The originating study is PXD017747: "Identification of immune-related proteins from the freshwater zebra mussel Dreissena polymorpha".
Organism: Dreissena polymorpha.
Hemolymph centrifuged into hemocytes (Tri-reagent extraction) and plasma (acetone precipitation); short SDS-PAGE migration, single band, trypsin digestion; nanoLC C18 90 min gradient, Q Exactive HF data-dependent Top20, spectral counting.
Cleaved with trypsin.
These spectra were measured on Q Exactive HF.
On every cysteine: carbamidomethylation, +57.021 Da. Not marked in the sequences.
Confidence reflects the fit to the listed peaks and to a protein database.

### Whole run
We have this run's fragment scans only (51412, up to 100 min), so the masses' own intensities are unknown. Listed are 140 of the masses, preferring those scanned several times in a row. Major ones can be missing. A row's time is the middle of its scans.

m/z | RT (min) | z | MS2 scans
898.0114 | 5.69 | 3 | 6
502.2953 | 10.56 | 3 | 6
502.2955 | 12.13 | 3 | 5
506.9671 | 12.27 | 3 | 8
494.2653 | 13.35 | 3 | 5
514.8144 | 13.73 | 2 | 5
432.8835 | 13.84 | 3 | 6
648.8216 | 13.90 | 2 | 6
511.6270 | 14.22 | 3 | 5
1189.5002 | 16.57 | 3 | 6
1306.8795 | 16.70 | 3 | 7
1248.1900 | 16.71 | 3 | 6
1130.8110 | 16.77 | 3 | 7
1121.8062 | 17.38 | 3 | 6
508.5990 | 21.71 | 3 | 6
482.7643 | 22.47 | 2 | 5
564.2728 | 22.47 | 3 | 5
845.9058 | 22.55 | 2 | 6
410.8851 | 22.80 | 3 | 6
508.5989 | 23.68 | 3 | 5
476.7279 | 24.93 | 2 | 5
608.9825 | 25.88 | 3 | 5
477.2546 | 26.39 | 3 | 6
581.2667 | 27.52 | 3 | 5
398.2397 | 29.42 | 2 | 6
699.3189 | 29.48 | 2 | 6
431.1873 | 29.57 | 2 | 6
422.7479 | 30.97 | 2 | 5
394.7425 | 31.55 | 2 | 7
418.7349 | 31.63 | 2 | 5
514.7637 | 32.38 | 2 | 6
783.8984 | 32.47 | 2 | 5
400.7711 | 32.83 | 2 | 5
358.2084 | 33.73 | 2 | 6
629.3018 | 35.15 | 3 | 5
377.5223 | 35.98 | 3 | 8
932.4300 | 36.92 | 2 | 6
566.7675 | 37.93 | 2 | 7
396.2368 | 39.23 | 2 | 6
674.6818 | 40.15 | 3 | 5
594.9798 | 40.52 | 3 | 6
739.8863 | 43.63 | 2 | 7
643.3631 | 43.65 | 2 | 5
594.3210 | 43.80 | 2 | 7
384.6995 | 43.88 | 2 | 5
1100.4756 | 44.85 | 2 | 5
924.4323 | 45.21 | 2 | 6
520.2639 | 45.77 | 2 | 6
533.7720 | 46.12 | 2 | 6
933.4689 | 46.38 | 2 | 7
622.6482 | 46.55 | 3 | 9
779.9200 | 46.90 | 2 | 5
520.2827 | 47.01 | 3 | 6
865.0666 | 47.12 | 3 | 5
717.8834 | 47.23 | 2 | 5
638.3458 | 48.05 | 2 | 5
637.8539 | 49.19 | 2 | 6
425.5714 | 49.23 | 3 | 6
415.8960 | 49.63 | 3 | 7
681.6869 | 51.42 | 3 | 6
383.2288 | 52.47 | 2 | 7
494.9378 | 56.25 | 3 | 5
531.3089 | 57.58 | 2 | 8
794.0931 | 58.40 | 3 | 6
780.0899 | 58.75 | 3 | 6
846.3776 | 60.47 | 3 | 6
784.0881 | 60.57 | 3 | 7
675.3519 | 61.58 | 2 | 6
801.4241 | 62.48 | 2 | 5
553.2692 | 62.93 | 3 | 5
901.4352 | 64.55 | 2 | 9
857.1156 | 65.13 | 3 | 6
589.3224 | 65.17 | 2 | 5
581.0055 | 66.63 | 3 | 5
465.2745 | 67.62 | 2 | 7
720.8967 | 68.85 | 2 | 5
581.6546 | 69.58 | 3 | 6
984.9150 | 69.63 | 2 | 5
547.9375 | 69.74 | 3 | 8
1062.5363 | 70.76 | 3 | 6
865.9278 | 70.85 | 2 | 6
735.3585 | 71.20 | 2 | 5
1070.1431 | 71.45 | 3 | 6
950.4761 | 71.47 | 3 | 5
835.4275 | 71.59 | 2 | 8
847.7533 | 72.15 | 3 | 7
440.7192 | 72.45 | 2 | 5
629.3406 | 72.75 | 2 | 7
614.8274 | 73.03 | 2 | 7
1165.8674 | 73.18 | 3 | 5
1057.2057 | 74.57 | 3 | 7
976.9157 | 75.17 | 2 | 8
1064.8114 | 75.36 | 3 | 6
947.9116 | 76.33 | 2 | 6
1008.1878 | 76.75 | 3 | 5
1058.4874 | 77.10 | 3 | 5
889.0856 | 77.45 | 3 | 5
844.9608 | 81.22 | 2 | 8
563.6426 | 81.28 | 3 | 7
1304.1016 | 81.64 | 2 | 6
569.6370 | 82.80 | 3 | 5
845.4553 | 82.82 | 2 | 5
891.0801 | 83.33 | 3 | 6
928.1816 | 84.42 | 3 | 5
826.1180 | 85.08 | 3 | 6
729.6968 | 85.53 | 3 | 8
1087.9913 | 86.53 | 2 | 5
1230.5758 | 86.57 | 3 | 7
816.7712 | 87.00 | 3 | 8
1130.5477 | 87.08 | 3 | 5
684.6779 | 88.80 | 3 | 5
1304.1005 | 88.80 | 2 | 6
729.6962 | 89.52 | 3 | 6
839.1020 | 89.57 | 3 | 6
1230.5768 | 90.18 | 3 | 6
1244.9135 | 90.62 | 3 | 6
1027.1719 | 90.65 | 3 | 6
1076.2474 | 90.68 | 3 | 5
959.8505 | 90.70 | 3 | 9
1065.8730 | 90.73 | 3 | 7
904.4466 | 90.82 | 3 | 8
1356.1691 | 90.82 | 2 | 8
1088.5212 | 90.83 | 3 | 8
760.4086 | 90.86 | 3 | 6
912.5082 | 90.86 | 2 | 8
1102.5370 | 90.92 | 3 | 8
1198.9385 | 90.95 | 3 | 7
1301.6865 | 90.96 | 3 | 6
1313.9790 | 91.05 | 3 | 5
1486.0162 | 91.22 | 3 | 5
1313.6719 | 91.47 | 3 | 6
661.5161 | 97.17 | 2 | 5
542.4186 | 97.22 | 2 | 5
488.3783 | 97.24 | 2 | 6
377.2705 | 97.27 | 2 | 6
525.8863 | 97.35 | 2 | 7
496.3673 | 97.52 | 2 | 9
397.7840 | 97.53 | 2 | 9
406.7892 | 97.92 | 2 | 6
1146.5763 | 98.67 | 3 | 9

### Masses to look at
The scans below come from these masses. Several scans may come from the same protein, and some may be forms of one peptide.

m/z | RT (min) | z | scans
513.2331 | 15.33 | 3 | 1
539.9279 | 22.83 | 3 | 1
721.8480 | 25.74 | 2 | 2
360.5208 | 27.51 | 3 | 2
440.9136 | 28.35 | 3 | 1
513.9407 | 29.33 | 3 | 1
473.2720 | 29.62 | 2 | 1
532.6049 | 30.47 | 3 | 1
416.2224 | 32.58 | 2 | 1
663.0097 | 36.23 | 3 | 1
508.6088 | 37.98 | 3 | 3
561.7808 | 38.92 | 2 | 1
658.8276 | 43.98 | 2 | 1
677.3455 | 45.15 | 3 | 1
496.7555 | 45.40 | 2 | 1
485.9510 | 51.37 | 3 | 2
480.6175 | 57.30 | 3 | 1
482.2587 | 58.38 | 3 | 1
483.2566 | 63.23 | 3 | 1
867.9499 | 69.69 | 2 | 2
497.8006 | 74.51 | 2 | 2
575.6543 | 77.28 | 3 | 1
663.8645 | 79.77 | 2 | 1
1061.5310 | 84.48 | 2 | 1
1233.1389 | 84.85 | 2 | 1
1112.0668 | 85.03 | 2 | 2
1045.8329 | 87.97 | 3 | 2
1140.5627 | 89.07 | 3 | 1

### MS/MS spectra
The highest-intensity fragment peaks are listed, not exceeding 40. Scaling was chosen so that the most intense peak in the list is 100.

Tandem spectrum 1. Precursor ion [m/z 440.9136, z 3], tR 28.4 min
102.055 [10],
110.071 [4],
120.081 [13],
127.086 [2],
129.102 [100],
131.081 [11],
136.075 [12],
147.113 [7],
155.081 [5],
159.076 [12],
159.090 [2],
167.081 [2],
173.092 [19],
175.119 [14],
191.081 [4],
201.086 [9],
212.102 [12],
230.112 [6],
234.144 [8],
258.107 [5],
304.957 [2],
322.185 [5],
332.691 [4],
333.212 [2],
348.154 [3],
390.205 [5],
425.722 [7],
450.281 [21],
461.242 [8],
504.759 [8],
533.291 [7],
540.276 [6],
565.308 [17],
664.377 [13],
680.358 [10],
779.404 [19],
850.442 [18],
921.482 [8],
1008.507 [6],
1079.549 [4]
Candidates: {"IKASAADVDKFR": "99%"}
Protein: Phosphoglycerate kinase (DPMN_103136, A0A9D4H9A4)
Fragment annotation: 120.081 = imm. F, 131.081 = internal AS-CO, 159.076 = internal AS, 175.119 = y1, 212.102 = internal ASA-H2O, 230.112 = internal ASA, 258.107 = internal AAD, 322.185 = y2, 332.691 = y5 2+, 390.205 = y6 2+, 425.722 = y7 2+, 450.281 = y3, 461.242 = y8 2+, 504.759 = y9 2+, 540.276 = y10 2+, 565.308 = y4, 664.377 = y5, 779.404 = y6, 850.442 = y7, 921.482 = y8, 1008.507 = y9, 1079.549 = y10

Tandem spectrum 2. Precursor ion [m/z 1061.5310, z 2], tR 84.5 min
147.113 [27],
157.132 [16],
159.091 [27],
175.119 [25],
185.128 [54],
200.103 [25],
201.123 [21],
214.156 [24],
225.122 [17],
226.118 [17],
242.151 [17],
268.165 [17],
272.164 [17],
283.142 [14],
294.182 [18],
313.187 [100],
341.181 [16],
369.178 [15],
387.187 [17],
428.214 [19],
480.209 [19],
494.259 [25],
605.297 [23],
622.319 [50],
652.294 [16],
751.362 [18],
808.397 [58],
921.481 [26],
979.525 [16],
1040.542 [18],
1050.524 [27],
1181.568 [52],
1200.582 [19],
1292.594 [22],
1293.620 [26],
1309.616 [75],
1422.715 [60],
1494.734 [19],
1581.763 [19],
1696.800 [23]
Candidates: not identified

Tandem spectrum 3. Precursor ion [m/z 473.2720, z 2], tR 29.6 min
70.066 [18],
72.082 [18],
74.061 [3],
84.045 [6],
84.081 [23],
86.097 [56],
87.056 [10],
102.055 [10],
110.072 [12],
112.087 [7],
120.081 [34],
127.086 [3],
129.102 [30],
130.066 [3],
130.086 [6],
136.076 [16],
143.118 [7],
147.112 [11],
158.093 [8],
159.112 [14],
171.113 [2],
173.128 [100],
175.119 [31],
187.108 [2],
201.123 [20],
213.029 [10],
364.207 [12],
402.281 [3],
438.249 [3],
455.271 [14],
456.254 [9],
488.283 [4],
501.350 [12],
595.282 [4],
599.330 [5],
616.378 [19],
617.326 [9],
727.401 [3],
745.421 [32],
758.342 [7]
Candidates: {"SLEDVVRK": "99%"}
Protein: Eukaryotic translation initiation factor 3 subunit A (DPMN_164992, A0A9D4EW33)
Fragment annotation: 72.082 = imm. V, 84.045 = imm. E-H2O, 84.081 = imm. K-NH3, 86.097 = imm. L/I, 102.055 = imm. E, 112.087 = imm. R-NH3, 129.102 = y1-H2O, 130.086 = y1-NH3, 147.112 = y1, 173.128 = a2, 201.123 = b2, 364.207 = y6-H2O 2+, 402.281 = y3, 501.350 = y4, 616.378 = y5, 745.421 = y6

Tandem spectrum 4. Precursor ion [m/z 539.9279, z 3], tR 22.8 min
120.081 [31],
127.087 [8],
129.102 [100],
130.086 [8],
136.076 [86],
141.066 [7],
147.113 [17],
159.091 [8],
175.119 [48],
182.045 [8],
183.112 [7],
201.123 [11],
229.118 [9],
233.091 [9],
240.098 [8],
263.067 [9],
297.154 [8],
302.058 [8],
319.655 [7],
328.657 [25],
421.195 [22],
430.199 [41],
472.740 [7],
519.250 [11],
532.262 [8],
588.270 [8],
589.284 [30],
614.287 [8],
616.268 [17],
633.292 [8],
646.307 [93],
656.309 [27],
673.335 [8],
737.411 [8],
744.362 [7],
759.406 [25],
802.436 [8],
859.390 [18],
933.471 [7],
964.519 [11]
Candidates: {"ASDRGEKDLGGGGGWR": "99%"}
Protein: Eukaryotic translation initiation factor 3 subunit A (DPMN_164992, A0A9D4EW33)
Fragment annotation: 141.066 = b2-H2O, 159.091 = imm. W, 175.119 = y1, 421.195 = b8-H2O 2+, 532.262 = y5, 588.270 = a6, 589.284 = y6, 616.268 = b6, 646.307 = y7, 744.362 = b7, 859.390 = b8

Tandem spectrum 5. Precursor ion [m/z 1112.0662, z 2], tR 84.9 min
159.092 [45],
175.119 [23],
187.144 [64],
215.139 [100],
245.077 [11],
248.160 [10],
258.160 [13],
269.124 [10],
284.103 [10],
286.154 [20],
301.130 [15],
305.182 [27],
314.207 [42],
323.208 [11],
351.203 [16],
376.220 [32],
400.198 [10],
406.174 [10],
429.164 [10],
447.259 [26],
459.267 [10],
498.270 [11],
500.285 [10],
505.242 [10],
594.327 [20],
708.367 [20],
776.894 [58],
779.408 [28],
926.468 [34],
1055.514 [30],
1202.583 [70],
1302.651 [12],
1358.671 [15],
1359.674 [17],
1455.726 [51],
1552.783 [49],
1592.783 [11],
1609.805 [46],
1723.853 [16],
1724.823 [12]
Candidates: {"TIVWNGPPGVFEFANFAAGTK": "99%"}
Protein: Phosphoglycerate kinase (DPMN_103136, A0A9D4H9A4)
Fragment annotation: 159.092 = imm. W, 187.144 = a2, 215.139 = b2, 248.160 = y2, 258.160 = internal VW-CO, 269.124 = internal NGP, 286.154 = internal VW, 301.130 = internal WN, 305.182 = y3, 314.207 = b3, 351.203 = internal PPGV, 376.220 = y4, 400.198 = internal VWN, 447.259 = y5, 498.270 = internal PPGVF, 500.285 = b4, 594.327 = y6, 708.367 = y7, 776.894 = y15 2+, 779.408 = y8, 926.468 = y9, 1055.514 = y10, 1202.583 = y11, 1358.671 = y13, 1359.674 = y13 iso1, 1455.726 = y14, 1552.783 = y15, 1592.783 = y16-NH3, 1609.805 = y16, 1723.853 = y17

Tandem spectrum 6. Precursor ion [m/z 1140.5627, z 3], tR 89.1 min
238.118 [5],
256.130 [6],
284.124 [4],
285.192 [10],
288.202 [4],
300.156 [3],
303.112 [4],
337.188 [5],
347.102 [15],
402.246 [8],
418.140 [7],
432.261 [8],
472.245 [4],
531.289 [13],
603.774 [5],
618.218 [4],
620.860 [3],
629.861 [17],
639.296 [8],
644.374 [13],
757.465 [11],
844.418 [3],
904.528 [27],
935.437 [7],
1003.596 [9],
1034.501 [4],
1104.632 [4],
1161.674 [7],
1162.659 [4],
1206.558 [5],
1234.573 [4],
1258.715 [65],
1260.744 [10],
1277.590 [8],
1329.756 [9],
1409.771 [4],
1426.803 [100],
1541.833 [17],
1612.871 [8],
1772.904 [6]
Candidates: {"IK[+43.0058]FLDDCVGDAVEAACADPAPGTVFLLENLR": "75%", "[+43.0058]-IKFLDDCVGDAVEAACADPAPGTVFLLENLR": "10%"}
Protein: Phosphoglycerate kinase (DPMN_103136, A0A9D4H9A4)
Fragment annotation under the best match: 238.118 = internal PGT-H2O, 256.130 = internal PGT, 284.124 = internal ADP, 285.192 = b2, 288.202 = y2, 300.156 = internal AVE, 303.112 = internal AAC, 347.102 = internal CAD, 402.246 = y3, 418.140 = internal ACAD, 432.261 = b3, 531.289 = y4, 603.774 = b10 2+, 620.860 = y11-H2O 2+, 629.861 = y11 2+, 639.296 = b11 2+, 644.374 = y5, 757.465 = y6, 904.528 = y7, 935.437 = b7, 1003.596 = y8, 1034.501 = b8, 1104.632 = y9, 1161.674 = y10, 1206.558 = b10, 1258.715 = y11, 1277.590 = b11, 1329.756 = y12, 1409.771 = y13-NH3, 1426.803 = y13, 1541.833 = y14, 1612.871 = y15, 1772.904 = y16

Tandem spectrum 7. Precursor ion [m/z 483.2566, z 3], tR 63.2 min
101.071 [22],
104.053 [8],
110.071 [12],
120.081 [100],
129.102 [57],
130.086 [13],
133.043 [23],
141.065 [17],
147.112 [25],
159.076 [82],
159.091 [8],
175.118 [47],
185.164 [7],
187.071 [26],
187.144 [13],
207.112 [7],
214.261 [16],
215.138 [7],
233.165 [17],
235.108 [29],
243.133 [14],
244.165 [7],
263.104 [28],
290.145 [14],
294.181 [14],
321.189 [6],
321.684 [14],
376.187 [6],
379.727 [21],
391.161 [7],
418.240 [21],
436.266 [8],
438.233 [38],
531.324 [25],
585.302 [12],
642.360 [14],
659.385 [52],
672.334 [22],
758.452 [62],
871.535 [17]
Candidates: {"DAQDFLVQLKDR": "99%"}
Protein: Eukaryotic translation initiation factor 3 subunit A (DPMN_164992, A0A9D4EW33)
Fragment annotation: 101.071 = imm. Q, 120.081 = imm. F, 159.076 = a2, 175.118 = y1, 187.071 = b2, 235.108 = internal DF-CO, 263.104 = internal DF, 290.145 = y2, 321.189 = y5-H2O 2+, 321.684 = y5-NH3 2+, 376.187 = internal DFL, 379.727 = y6 2+, 391.161 = internal QDF, 418.240 = y3, 436.266 = y7 2+, 531.324 = y4, 642.360 = y5-NH3, 659.385 = y5, 758.452 = y6, 871.535 = y7

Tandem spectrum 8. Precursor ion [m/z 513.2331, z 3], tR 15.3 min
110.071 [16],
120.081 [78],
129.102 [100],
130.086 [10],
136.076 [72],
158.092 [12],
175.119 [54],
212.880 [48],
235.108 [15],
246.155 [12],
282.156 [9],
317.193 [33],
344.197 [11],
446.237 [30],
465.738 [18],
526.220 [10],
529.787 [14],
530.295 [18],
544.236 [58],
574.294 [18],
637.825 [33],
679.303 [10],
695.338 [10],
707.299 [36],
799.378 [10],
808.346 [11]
Candidates: {"EREEYEQQEAAR": "99%"}
Protein: Eukaryotic translation initiation factor 3 subunit A (DPMN_164992, A0A9D4EW33)
Fragment annotation: 136.076 = imm. Y, 158.092 = y1-NH3, 175.119 = y1, 246.155 = y2, 317.193 = y3, 446.237 = y4, 526.220 = b4-H2O, 544.236 = b4, 574.294 = y5, 679.303 = a5, 707.299 = b5

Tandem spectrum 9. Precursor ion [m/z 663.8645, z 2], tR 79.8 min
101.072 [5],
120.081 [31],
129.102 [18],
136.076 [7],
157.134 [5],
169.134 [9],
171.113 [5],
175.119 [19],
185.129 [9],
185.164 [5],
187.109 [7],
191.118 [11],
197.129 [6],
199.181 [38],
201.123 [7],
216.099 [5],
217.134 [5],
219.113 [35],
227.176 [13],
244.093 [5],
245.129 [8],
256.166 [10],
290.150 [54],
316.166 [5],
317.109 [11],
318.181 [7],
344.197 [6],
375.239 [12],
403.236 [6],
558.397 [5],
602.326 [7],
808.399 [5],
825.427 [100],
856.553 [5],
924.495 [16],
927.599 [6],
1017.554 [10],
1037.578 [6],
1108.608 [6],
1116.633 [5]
Candidates: {"FAALVPFATSFR": "90%"}
Protein: Eukaryotic translation initiation factor 3 subunit A (DPMN_164992, A0A9D4EW33)
Fragment annotation: 120.081 = imm. F, 157.134 = internal AL-CO, 169.134 = internal VP-CO, 175.119 = y1, 185.129 = internal AL, 191.118 = a2, 197.129 = internal VP, 217.134 = internal PF-CO, 219.113 = b2, 245.129 = internal PF, 256.166 = internal AAL, 290.150 = b3, 316.166 = internal PFA, 344.197 = internal VPF, 375.239 = a4, 403.236 = b4, 808.399 = y7-NH3, 825.427 = y7, 924.495 = y8, 1037.578 = y9, 1108.608 = y10

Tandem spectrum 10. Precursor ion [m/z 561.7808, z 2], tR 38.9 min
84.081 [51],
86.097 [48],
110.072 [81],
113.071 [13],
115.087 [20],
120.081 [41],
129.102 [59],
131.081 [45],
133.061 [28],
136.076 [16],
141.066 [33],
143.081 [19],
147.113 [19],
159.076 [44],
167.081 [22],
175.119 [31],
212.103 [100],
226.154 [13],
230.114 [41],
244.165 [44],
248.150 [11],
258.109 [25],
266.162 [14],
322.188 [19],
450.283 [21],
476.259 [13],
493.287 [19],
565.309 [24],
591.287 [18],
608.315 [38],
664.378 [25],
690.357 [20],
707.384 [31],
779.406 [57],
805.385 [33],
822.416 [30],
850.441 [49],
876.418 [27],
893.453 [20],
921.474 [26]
Candidates: {"ASAADVDK[+43.0058]FR": "90%"}
Protein: Phosphoglycerate kinase (DPMN_103136, A0A9D4H9A4)
Fragment annotation: 115.087 = internal AA-CO, 120.081 = imm. F, 131.081 = a2, 141.066 = b2-H2O, 143.081 = internal AA, 159.076 = b2, 175.119 = y1, 212.103 = b3-H2O, 230.114 = b3, 258.109 = internal AAD, 322.188 = y2, 476.259 = y3-NH3, 493.287 = y3, 591.287 = y4-NH3, 608.315 = y4, 690.357 = y5-NH3, 707.384 = y5, 805.385 = y6-NH3, 822.416 = y6, 876.418 = y7-NH3, 893.453 = y7

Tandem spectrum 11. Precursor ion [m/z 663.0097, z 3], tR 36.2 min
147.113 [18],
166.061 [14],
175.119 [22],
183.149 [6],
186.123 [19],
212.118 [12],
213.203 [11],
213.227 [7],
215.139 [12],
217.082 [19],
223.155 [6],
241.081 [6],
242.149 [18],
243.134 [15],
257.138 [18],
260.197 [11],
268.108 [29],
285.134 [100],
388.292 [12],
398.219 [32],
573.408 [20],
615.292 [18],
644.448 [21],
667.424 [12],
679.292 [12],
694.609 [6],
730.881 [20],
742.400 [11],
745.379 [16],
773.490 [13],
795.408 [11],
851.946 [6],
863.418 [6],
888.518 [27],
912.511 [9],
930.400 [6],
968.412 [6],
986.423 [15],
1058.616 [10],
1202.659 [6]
Candidates: {"FHLEEEGSGLDEAGKKIK": "99%"}
Protein: Phosphoglycerate kinase (DPMN_103136, A0A9D4H9A4)
Fragment annotation: 147.113 = y1, 186.123 = internal GK, 215.139 = internal LE-CO, 243.134 = internal LE, 257.138 = a2, 260.197 = y2, 285.134 = b2, 388.292 = y3, 398.219 = b3, 573.408 = y5, 644.448 = y6, 730.881 = y14 2+, 773.490 = y7, 795.408 = y15 2+, 851.946 = y16 2+, 888.518 = y8, 968.412 = b9-H2O, 986.423 = b9, 1058.616 = y10, 1202.659 = y12

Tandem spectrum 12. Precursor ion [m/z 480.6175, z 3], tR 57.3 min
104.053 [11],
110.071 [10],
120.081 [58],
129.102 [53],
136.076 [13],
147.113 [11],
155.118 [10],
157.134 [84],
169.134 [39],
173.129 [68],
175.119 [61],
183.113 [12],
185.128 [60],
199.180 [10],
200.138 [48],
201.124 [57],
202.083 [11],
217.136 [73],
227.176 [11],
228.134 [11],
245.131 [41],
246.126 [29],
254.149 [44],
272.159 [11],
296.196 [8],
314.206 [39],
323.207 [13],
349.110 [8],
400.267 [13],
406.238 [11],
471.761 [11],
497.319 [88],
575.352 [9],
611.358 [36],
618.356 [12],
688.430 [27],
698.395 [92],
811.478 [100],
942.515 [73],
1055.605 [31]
Candidates: {"LASLLMLSNPPKR": "99%"}
Protein: Eukaryotic translation initiation factor 3 subunit A (DPMN_164992, A0A9D4EW33)
Fragment annotation: 104.053 = imm. M, 157.134 = a2, 173.129 = internal SL-CO, 175.119 = y1, 183.113 = internal SL-H2O, 185.128 = b2, 199.180 = internal LL-CO, 201.124 = internal SL, 202.083 = internal SN, 217.136 = internal LM-CO, 227.176 = internal LL, 245.131 = internal LM, 254.149 = b3-H2O, 272.159 = b3, 296.196 = internal SLL-H2O, 314.206 = internal SLL, 323.207 = internal PPK, 400.267 = y3, 406.238 = y7 2+, 471.761 = y8 2+, 497.319 = y4, 611.358 = y5, 698.395 = y6, 811.478 = y7, 942.515 = y8, 1055.605 = y9

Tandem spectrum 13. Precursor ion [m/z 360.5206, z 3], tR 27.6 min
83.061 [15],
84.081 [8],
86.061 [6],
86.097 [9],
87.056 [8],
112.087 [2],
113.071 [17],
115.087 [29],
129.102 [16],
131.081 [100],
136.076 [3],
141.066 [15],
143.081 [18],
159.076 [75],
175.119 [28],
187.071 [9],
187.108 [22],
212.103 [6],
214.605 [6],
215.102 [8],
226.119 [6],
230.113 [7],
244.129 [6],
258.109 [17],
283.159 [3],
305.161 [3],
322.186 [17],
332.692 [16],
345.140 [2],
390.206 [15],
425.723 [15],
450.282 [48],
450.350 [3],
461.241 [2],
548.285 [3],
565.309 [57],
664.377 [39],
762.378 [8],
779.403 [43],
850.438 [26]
Against scan 10, this peptide measures about 43.01 Da lighter. Shared peaks include that scan's b2, b3, y1 and y2. Shifted by that mass: that scan's y3 to 450.282, y4 to 565.309, y5 to 664.377, y6 to 779.403, y7 to 850.438.
Candidates: {"ASAADVDKFR": "99%"}
Protein: Phosphoglycerate kinase (DPMN_103136, A0A9D4H9A4)
Fragment annotation: 84.081 = imm. K-NH3, 112.087 = imm. R-NH3, 115.087 = internal AA-CO, 131.081 = a2, 141.066 = b2-H2O, 143.081 = internal AA, 159.076 = b2, 175.119 = y1, 187.071 = internal AD, 187.108 = internal DV-CO, 212.103 = b3-H2O, 215.102 = internal DV, 230.113 = b3, 244.129 = internal DK, 258.109 = internal AAD, 283.159 = y4 2+, 305.161 = y2-NH3, 322.186 = y2, 332.692 = y5 2+, 345.140 = internal SAAD, 390.206 = y6 2+, 425.723 = y7 2+, 450.282 = y3, 461.241 = y8 2+, 548.285 = y4-NH3, 565.309 = y4, 664.377 = y5, 762.378 = y6-NH3, 779.403 = y6, 850.438 = y7

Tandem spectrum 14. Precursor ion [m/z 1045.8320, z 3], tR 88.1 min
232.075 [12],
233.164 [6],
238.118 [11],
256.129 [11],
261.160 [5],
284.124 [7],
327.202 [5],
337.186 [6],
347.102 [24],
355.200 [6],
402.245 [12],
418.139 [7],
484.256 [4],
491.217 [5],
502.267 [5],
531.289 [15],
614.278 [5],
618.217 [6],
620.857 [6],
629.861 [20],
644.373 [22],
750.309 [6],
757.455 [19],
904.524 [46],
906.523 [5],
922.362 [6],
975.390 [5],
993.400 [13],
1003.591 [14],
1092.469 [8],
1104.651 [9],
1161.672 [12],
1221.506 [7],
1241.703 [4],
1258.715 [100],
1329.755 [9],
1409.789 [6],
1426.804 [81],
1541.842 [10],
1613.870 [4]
Candidates: {"FLDDCVGDAVEAACADPAPGTVFLLENLR": "99%"}
Protein: Phosphoglycerate kinase (DPMN_103136, A0A9D4H9A4)
Fragment annotation: 232.075 = internal AC, 233.164 = a2, 238.118 = internal PGT-H2O, 256.129 = internal PGT, 261.160 = b2, 284.124 = internal ADP, 347.102 = internal CAD, 355.200 = internal PGTV, 402.245 = y3, 418.139 = internal ACAD, 491.217 = b4, 502.267 = internal PGTVF, 531.289 = y4, 620.857 = y11-H2O 2+, 629.861 = y11 2+, 644.373 = y5, 750.309 = b6, 757.455 = y6, 904.524 = y7, 922.362 = b8, 975.390 = b9-H2O, 993.400 = b9, 1003.591 = y8, 1092.469 = b10, 1104.651 = y9, 1161.672 = y10, 1221.506 = b11, 1241.703 = y11-NH3, 1258.715 = y11, 1329.755 = y12, 1409.789 = y13-NH3, 1426.804 = y13, 1541.842 = y14

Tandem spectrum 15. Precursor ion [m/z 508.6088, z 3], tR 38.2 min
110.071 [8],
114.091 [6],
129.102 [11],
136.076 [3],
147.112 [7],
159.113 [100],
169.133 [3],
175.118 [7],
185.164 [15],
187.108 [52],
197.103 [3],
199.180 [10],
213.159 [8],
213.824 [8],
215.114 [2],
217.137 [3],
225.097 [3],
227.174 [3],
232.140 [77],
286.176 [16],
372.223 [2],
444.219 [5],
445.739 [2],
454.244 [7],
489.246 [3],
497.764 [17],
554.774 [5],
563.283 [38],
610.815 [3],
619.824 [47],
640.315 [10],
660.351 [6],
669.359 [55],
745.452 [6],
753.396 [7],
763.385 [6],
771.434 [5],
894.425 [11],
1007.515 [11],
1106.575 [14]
Candidates: {"SVVLMSHLGRPDGR": "99%"}
Protein: Phosphoglycerate kinase (DPMN_103136, A0A9D4H9A4)
Fragment annotation: 110.071 = imm. H, 159.113 = a2, 175.118 = y1, 185.164 = internal VL-CO, 187.108 = b2, 197.103 = internal SH-CO, 213.159 = internal VL, 215.114 = y2-NH3, 225.097 = internal SH, 232.140 = y2, 286.176 = b3, 444.219 = y4, 454.244 = y8 2+, 489.246 = y9-NH3 2+, 497.764 = y9 2+, 554.774 = y10-NH3 2+, 563.283 = y10 2+, 610.815 = y11-H2O 2+, 619.824 = y11 2+, 640.315 = y6-NH3, 660.351 = y12-H2O 2+, 669.359 = y12 2+, 753.396 = y7-NH3

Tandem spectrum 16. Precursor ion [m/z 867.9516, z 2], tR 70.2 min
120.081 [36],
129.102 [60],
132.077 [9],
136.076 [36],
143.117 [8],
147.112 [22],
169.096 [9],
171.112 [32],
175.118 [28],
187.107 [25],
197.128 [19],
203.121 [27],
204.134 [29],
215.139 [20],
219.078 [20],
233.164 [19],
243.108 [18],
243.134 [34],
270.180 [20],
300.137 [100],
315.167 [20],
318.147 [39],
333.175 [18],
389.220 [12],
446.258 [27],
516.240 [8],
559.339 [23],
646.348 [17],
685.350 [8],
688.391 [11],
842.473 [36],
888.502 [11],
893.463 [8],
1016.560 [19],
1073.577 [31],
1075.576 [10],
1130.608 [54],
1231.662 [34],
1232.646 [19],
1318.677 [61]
Candidates: {"VSMVSTGGGASLELLEGK": "99%"}
Protein: Phosphoglycerate kinase (DPMN_103136, A0A9D4H9A4)
Fragment annotation: 129.102 = y1-H2O, 147.112 = y1, 169.096 = b2-H2O, 187.107 = b2, 204.134 = y2, 215.139 = internal LE-CO, 219.078 = internal SM, 243.108 = internal GGGA, 243.134 = internal LE, 300.137 = b3-H2O, 315.167 = y3-H2O, 318.147 = b3, 333.175 = y3, 446.258 = y4, 559.339 = y5, 688.391 = y6, 888.502 = y8, 1016.560 = y10, 1073.577 = y11, 1130.608 = y12, 1231.662 = y13, 1318.677 = y14

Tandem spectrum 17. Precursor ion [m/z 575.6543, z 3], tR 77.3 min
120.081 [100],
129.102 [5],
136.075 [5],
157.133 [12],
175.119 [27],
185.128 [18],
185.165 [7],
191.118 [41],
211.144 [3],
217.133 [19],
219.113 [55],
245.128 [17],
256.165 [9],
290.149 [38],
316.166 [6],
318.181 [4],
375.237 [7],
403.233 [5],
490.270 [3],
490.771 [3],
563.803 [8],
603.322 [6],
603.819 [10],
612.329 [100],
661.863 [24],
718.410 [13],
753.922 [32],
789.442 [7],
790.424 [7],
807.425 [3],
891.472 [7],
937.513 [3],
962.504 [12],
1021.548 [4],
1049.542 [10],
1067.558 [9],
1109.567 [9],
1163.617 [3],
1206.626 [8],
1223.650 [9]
Relative to scan 9, the neutral mass is about 398.23 Da heavier. Recurring here: that scan's b2, b3, b4 and y1. Moved by the same mass: that scan's y7 to 1223.650 (y10 here).
Candidates: {"FAALVPFATSFRLER": "99%"}
Protein: Eukaryotic translation initiation factor 3 subunit A (DPMN_164992, A0A9D4EW33)
Fragment annotation: 120.081 = imm. F, 157.133 = internal AL-CO, 175.119 = y1, 185.128 = internal AL, 191.118 = a2, 217.133 = internal PF-CO, 219.113 = b2, 245.128 = internal PF, 256.165 = internal AAL, 290.149 = b3, 316.166 = internal PFA, 375.237 = a4, 403.233 = b4, 490.270 = y8 2+, 490.771 = y8 2+ iso1, 563.803 = y9 2+, 603.322 = y10-H2O 2+, 603.819 = y10-NH3 2+, 612.329 = y10 2+, 661.863 = y11 2+, 718.410 = y12 2+, 753.922 = y13 2+, 789.442 = y14 2+, 790.424 = y6-NH3, 891.472 = y7-NH3, 962.504 = y8-NH3, 1109.567 = y9-NH3, 1206.626 = y10-NH3, 1223.650 = y10

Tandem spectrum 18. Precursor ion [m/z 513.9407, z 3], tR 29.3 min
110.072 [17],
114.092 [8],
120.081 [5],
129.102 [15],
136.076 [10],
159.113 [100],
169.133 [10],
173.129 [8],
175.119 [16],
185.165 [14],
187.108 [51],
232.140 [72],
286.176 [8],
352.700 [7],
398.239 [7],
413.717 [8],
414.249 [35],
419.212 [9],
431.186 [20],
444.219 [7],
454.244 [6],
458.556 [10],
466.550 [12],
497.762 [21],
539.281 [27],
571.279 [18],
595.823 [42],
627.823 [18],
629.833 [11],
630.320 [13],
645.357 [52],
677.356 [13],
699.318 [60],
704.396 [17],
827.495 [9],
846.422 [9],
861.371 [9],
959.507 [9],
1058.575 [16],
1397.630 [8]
Compared with scan 15, this peptide measures about 16.00 Da heavier. The peaks in common include scan 15's b2, b3, y1, y2, y4, y8 2+ and y9 2+. Moved by the same mass, divided by the ion's charge: scan 15's y10 2+ to 571.279, y11 2+ to 627.823, y12 2+ to 677.356.
Candidates: {"SVVLM[+15.9949]SHLGRPDGR": "99%"}
Protein: Phosphoglycerate kinase (DPMN_103136, A0A9D4H9A4)
Fragment annotation: 110.072 = imm. H, 159.113 = a2, 175.119 = y1, 187.108 = b2, 232.140 = y2, 286.176 = b3, 444.219 = y4, 454.244 = y8 2+, 497.762 = y9 2+, 539.281 = y10-CH4SO 2+, 571.279 = y10 2+, 595.823 = y11-CH4SO 2+, 627.823 = y11 2+, 645.357 = y12-CH4SO 2+, 677.356 = y12 2+

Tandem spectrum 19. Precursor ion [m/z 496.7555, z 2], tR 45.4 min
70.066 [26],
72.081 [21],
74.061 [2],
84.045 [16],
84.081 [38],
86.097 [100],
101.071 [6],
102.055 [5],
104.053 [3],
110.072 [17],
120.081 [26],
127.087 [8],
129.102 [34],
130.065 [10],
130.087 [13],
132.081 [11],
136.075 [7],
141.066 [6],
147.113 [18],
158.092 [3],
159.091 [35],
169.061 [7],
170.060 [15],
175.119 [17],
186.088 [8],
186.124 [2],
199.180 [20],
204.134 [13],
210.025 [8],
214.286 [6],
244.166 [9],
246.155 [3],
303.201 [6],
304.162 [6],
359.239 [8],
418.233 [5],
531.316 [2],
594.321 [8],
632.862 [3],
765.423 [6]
Candidates: {"ANEFIDVGK": "99%"}
Protein: Eukaryotic translation initiation factor 3 subunit A (DPMN_164992, A0A9D4EW33)
Fragment annotation: 72.081 = imm. V, 84.045 = imm. E-H2O, 84.081 = imm. K-NH3, 86.097 = imm. L/I, 102.055 = imm. E, 120.081 = imm. F, 129.102 = y1-H2O, 130.087 = y1-NH3, 147.113 = y1, 158.092 = a2, 169.061 = b2-NH3, 186.088 = b2, 186.124 = y2-H2O, 204.134 = y2, 303.201 = y3, 418.233 = y4, 531.316 = y5

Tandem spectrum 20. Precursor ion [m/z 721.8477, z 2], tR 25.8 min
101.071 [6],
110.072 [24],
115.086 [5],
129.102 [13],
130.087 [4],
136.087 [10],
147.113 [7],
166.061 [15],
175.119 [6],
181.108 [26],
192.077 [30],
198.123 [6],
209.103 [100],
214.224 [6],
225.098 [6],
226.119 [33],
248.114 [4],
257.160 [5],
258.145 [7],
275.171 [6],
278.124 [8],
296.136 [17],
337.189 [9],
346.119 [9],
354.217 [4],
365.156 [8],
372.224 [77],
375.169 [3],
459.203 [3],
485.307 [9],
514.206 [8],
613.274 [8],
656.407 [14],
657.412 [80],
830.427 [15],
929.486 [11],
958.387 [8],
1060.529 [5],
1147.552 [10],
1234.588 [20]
Candidates: {"AHSSMVGCQLPQK": "99%"}
Protein: Phosphoglycerate kinase (DPMN_103136, A0A9D4H9A4)
Fragment annotation: 101.071 = imm. Q, 110.072 = imm. H, 129.102 = y1-H2O, 130.087 = y1-NH3, 147.113 = y1, 181.108 = a2, 198.123 = internal PQ-CO, 209.103 = b2, 225.098 = internal HS, 226.119 = internal PQ, 257.160 = y2-H2O, 258.145 = y2-NH3, 275.171 = y2, 278.124 = b3-H2O, 296.136 = b3, 346.119 = internal GCQ, 365.156 = b4-H2O, 372.224 = y3, 375.169 = internal SMVG, 459.203 = internal GCQL, 485.307 = y4, 514.206 = b5, 613.274 = b6, 830.427 = y7, 929.486 = y8, 958.387 = b9, 1060.529 = y9, 1147.552 = y10, 1234.588 = y11

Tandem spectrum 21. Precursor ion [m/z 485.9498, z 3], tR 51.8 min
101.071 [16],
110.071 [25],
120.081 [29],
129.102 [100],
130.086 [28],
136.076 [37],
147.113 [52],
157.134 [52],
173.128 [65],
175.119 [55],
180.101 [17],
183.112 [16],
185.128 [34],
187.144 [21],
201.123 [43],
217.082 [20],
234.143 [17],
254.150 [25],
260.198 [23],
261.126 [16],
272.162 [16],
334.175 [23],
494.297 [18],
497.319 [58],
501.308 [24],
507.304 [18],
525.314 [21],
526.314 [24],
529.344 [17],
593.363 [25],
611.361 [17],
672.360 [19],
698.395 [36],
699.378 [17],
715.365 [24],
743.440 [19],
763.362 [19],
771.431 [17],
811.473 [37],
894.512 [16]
Compared with scan 12, the neutral mass is about 16.00 Da heavier. The peaks in common include that scan's b2, b3, y1, y4, y5, y6 and y7.
Candidates: {"LASLLM[+15.9949]LSNPPKR": "99%"}
Protein: Eukaryotic translation initiation factor 3 subunit A (DPMN_164992, A0A9D4EW33)
Fragment annotation: 157.134 = a2, 175.119 = y1, 185.128 = b2, 254.150 = b3-H2O, 272.162 = b3, 497.319 = y4, 611.361 = y5, 698.395 = y6, 811.473 = y7, 894.512 = y8-CH4SO

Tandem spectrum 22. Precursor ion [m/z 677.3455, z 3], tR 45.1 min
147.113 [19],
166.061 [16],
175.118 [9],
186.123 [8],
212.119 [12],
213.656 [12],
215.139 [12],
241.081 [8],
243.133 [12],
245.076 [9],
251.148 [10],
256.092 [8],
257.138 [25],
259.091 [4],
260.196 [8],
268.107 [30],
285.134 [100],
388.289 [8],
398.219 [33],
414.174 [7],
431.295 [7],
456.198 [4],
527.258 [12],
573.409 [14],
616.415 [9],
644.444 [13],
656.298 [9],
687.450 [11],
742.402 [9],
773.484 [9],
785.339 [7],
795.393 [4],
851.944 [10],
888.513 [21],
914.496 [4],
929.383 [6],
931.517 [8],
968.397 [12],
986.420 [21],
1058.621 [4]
Candidates: {"FHLEEEGSGLDEAGKK[+43.0058]IK": "20%", "FHLEEEGSGLDEAGK[+43.0058]KIK": "15%"}
Protein: Phosphoglycerate kinase (DPMN_103136, A0A9D4H9A4), if the peptide is right
Fragment annotation under the best match: 147.113 = y1, 186.123 = internal GK, 215.139 = internal LE-CO, 241.081 = internal EE-H2O, 243.133 = internal LE, 245.076 = internal DE, 251.148 = internal HL, 257.138 = a2, 259.091 = internal EE, 260.196 = y2, 285.134 = b2, 398.219 = b3, 431.295 = y3, 456.198 = b8-H2O 2+, 527.258 = b4, 616.415 = y5, 656.298 = b5, 687.450 = y6, 785.339 = b6, 914.496 = y8-NH3, 929.383 = b8, 931.517 = y8, 968.397 = b9-H2O, 986.420 = b9

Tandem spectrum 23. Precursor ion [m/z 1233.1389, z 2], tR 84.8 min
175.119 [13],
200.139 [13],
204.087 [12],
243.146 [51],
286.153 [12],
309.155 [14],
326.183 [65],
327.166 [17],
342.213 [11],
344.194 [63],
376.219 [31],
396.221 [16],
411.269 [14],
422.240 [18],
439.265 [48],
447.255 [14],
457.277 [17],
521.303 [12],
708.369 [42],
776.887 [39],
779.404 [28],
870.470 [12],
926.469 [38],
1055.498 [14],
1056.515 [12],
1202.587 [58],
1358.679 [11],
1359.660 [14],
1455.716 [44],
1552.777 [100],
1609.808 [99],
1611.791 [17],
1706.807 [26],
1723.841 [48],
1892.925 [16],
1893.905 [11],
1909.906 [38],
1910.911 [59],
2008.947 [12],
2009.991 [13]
Compared with scan 5, this peptide measures about 242.15 Da heavier. Shared peaks include scan 5's y10, y11, y13, y14, y15, y15 2+, y16 and y17. Moved by the same mass: that scan's b2 to 457.277 (b4 here).
Candidates: {"AK[+43.0058]TIVWNGPPGVFEFANFAAGTK": "90%"}
Protein: Phosphoglycerate kinase (DPMN_103136, A0A9D4H9A4)
Fragment annotation: 243.146 = b2, 286.153 = internal VW, 309.155 = internal GPPG, 326.183 = b3-H2O, 327.166 = b3-NH3, 344.194 = b3, 376.219 = y4, 439.265 = b4-H2O, 447.255 = y5, 457.277 = b4, 708.369 = y7, 776.887 = y15 2+, 779.404 = y8, 926.469 = y9, 1055.498 = y10, 1202.587 = y11, 1358.679 = y13, 1455.716 = y14, 1552.777 = y15, 1609.808 = y16, 1706.807 = y17-NH3, 1723.841 = y17, 1892.925 = y18-NH3, 1909.906 = y18, 1910.911 = y18 iso1

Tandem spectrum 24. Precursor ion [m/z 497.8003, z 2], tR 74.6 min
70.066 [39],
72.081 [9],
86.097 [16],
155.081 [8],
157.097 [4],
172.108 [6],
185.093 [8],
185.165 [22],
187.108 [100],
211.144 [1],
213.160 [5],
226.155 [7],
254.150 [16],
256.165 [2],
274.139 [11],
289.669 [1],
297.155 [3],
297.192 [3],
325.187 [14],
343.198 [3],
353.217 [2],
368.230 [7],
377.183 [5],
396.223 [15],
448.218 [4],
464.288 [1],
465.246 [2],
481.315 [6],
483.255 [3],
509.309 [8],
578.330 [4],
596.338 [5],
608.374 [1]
Candidates: {"VLPGVAALSPA": "90%"}
Protein: Phosphoglycerate kinase (DPMN_103136, A0A9D4H9A4)
Fragment annotation: 70.066 = imm. P, 72.081 = imm. V, 86.097 = imm. L/I, 155.081 = internal PG, 157.097 = internal GV, 185.093 = internal SP, 185.165 = a2, 187.108 = y2, 211.144 = internal LP, 213.160 = b2, 254.150 = internal PGV, 256.165 = internal AAL, 274.139 = y3, 325.187 = internal PGVA, 343.198 = internal AALS, 396.223 = internal PGVAA, 509.309 = internal PGVAAL, 608.374 = b7

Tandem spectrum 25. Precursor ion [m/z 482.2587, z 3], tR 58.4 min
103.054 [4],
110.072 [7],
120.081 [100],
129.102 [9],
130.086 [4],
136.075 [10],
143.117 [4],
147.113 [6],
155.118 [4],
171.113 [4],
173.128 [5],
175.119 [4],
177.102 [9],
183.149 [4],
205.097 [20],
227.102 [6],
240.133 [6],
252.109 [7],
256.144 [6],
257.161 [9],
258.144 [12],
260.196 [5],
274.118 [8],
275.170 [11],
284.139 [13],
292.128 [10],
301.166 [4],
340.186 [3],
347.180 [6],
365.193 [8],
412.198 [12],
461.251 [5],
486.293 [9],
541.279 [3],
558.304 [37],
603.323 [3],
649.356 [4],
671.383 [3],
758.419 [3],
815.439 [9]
Candidates: {"HNIPSFVYPELK isolated at M+1": "99%"}
Protein: Eukaryotic translation initiation factor 3 subunit A (DPMN_164992, A0A9D4EW33)
Fragment annotation: 110.072 = imm. H, 120.081 = imm. F, 129.102 = y1-H2O, 130.086 = y1-NH3, 136.075 = imm. Y, 147.113 = y1, 227.102 = internal PE, 252.109 = b2, 260.196 = y2, 340.186 = internal PEL, 347.180 = b3-H2O, 365.193 = b3, 486.293 = y4, 649.356 = y5

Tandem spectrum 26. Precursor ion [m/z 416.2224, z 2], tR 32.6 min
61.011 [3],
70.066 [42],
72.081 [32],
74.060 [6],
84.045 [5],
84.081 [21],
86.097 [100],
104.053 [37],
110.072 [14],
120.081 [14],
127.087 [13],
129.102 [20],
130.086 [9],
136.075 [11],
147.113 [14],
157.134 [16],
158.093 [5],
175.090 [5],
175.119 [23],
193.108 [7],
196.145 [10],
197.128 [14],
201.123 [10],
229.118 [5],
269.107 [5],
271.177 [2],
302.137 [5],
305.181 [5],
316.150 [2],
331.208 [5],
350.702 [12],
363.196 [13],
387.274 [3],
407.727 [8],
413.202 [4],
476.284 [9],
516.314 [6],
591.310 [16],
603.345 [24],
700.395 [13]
Candidates: {"MPSEVIR": "90%"}
Protein: Eukaryotic translation initiation factor 3 subunit A (DPMN_164992, A0A9D4EW33)
Fragment annotation: 70.066 = imm. P, 72.081 = imm. V, 84.045 = imm. E-H2O, 86.097 = imm. L/I, 104.053 = imm. M, 158.093 = y1-NH3, 175.119 = y1, 201.123 = internal EV-CO, 229.118 = internal EV, 271.177 = y2-NH3, 316.150 = internal SEV, 350.702 = y6 2+, 387.274 = y3, 413.202 = internal PSEV, 516.314 = y4, 603.345 = y5, 700.395 = y6

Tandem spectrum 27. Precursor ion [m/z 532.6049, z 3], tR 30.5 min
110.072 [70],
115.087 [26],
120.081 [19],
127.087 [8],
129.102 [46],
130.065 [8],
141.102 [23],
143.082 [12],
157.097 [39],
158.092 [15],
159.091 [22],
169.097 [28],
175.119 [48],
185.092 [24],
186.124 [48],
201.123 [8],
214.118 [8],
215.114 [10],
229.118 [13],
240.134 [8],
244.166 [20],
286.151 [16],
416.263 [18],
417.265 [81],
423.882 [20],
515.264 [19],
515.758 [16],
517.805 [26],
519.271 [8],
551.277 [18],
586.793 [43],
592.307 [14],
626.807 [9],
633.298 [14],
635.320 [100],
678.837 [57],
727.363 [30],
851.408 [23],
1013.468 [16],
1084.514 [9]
Candidates: {"AAPSPAAPREEGTWR": "99%"}
Protein: Eukaryotic translation initiation factor 3 subunit A (DPMN_164992, A0A9D4EW33)
Fragment annotation: 115.087 = a2, 141.102 = internal AP-CO, 143.082 = b2, 157.097 = internal PS-CO, 158.092 = y1-NH3, 159.091 = imm. W, 169.097 = internal AP, 175.119 = y1, 185.092 = internal PS, 240.134 = b3, 286.151 = internal RE, 515.758 = y8 2+, 519.271 = y4, 551.277 = y9 2+, 586.793 = y10 2+, 626.807 = y11-NH3 2+, 635.320 = y11 2+, 678.837 = y12 2+, 727.363 = y13 2+, 1013.468 = y8-NH3, 1084.514 = y9-NH3

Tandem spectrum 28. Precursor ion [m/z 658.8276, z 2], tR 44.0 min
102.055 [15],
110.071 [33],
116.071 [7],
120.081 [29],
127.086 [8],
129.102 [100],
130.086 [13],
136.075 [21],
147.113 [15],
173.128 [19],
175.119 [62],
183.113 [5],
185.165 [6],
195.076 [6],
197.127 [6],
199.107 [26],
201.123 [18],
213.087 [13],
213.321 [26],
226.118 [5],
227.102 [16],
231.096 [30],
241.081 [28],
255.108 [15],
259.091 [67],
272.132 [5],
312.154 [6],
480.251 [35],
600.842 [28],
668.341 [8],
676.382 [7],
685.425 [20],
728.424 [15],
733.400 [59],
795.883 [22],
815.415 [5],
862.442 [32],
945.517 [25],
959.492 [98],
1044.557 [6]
Candidates: {"EEVPEGPYIQR": "99%"}
Protein: Eukaryotic translation initiation factor 3 subunit A (DPMN_164992, A0A9D4EW33)
Fragment annotation: 102.055 = a1, 136.075 = imm. Y, 175.119 = y1, 197.127 = internal VP, 199.107 = internal PE-CO, 227.102 = internal PE, 231.096 = a2, 241.081 = b2-H2O, 259.091 = b2, 480.251 = y8 2+, 676.382 = y5, 733.400 = y6, 862.442 = y7, 959.492 = y8

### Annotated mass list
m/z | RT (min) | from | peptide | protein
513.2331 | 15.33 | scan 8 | EREEYEQQEAAR | Eukaryotic translation initiation factor 3 subunit A (A0A9D4EW33)
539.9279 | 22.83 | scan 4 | ASDRGEKDLGGGGGWR | Eukaryotic translation initiation factor 3 subunit A (A0A9D4EW33)
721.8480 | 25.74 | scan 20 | AHSSMVGCQLPQK | Phosphoglycerate kinase (A0A9D4H9A4)
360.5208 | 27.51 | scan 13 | ASAADVDKFR | Phosphoglycerate kinase (A0A9D4H9A4)
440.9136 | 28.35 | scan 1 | IKASAADVDKFR | Phosphoglycerate kinase (A0A9D4H9A4)
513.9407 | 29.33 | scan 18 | SVVLM[+15.9949]SHLGRPDGR | Phosphoglycerate kinase (A0A9D4H9A4)
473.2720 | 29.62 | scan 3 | SLEDVVRK | Eukaryotic translation initiation factor 3 subunit A (A0A9D4EW33)
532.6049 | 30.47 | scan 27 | AAPSPAAPREEGTWR | Eukaryotic translation initiation factor 3 subunit A (A0A9D4EW33)
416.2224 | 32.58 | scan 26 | MPSEVIR | Eukaryotic translation initiation factor 3 subunit A (A0A9D4EW33)
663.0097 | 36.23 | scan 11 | FHLEEEGSGLDEAGKKIK | Phosphoglycerate kinase (A0A9D4H9A4)
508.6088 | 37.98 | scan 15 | SVVLMSHLGRPDGR | Phosphoglycerate kinase (A0A9D4H9A4)
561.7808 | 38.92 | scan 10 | ASAADVDK[+43.0058]FR | Phosphoglycerate kinase (A0A9D4H9A4)
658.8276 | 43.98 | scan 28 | EEVPEGPYIQR | Eukaryotic translation initiation factor 3 subunit A (A0A9D4EW33)
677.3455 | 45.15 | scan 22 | FHLEEEGSGLDEAGKK[+43.0058]IK (only a guess) | Phosphoglycerate kinase (A0A9D4H9A4), if the peptide is right
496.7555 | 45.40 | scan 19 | ANEFIDVGK | Eukaryotic translation initiation factor 3 subunit A (A0A9D4EW33)
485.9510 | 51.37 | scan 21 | LASLLM[+15.9949]LSNPPKR | Eukaryotic translation initiation factor 3 subunit A (A0A9D4EW33)
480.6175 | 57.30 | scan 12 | LASLLMLSNPPKR | Eukaryotic translation initiation factor 3 subunit A (A0A9D4EW33)
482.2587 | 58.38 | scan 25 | HNIPSFVYPELK isolated at M+1 | Eukaryotic translation initiation factor 3 subunit A (A0A9D4EW33)
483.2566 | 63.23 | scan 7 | DAQDFLVQLKDR | Eukaryotic translation initiation factor 3 subunit A (A0A9D4EW33)
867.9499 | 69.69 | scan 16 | VSMVSTGGGASLELLEGK | Phosphoglycerate kinase (A0A9D4H9A4)
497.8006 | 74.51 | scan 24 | VLPGVAALSPA | Phosphoglycerate kinase (A0A9D4H9A4)
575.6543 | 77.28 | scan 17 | FAALVPFATSFRLER | Eukaryotic translation initiation factor 3 subunit A (A0A9D4EW33)
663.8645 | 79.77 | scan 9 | FAALVPFATSFR | Eukaryotic translation initiation factor 3 subunit A (A0A9D4EW33)
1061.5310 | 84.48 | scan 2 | not assigned | -
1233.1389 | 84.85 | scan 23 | AK[+43.0058]TIVWNGPPGVFEFANFAAGTK | Phosphoglycerate kinase (A0A9D4H9A4)
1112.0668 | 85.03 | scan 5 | TIVWNGPPGVFEFANFAAGTK | Phosphoglycerate kinase (A0A9D4H9A4)
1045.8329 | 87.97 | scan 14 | FLDDCVGDAVEAACADPAPGTVFLLENLR | Phosphoglycerate kinase (A0A9D4H9A4)
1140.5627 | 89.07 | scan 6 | IK[+43.0058]FLDDCVGDAVEAACADPAPGTVFLLENLR (site uncertain) | Phosphoglycerate kinase (A0A9D4H9A4)

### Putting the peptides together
- Scans 1, 5, 6, 10, 11, 13, 14, 15, 16, 18, 20, 23 and 24: 11 peptides of Phosphoglycerate kinase (DPMN_103136, A0A9D4H9A4). These scans cover residues 56-69, 91-149, 170-182, 329-351 and 387-415 of its 415 residues. Scan 22 may belong here too.
- Scans 3, 4, 7, 8, 9, 12, 17, 19, 21, 25, 26, 27 and 28: 12 peptides of Eukaryotic translation initiation factor 3 subunit A (DPMN_164992, A0A9D4EW33). These scans cover residues 15-23, 85-92, 355-367, 377-388, 451-465, 499-516, 593-604, 759-770, 892-906 and 1162-1177 of its 1299 residues.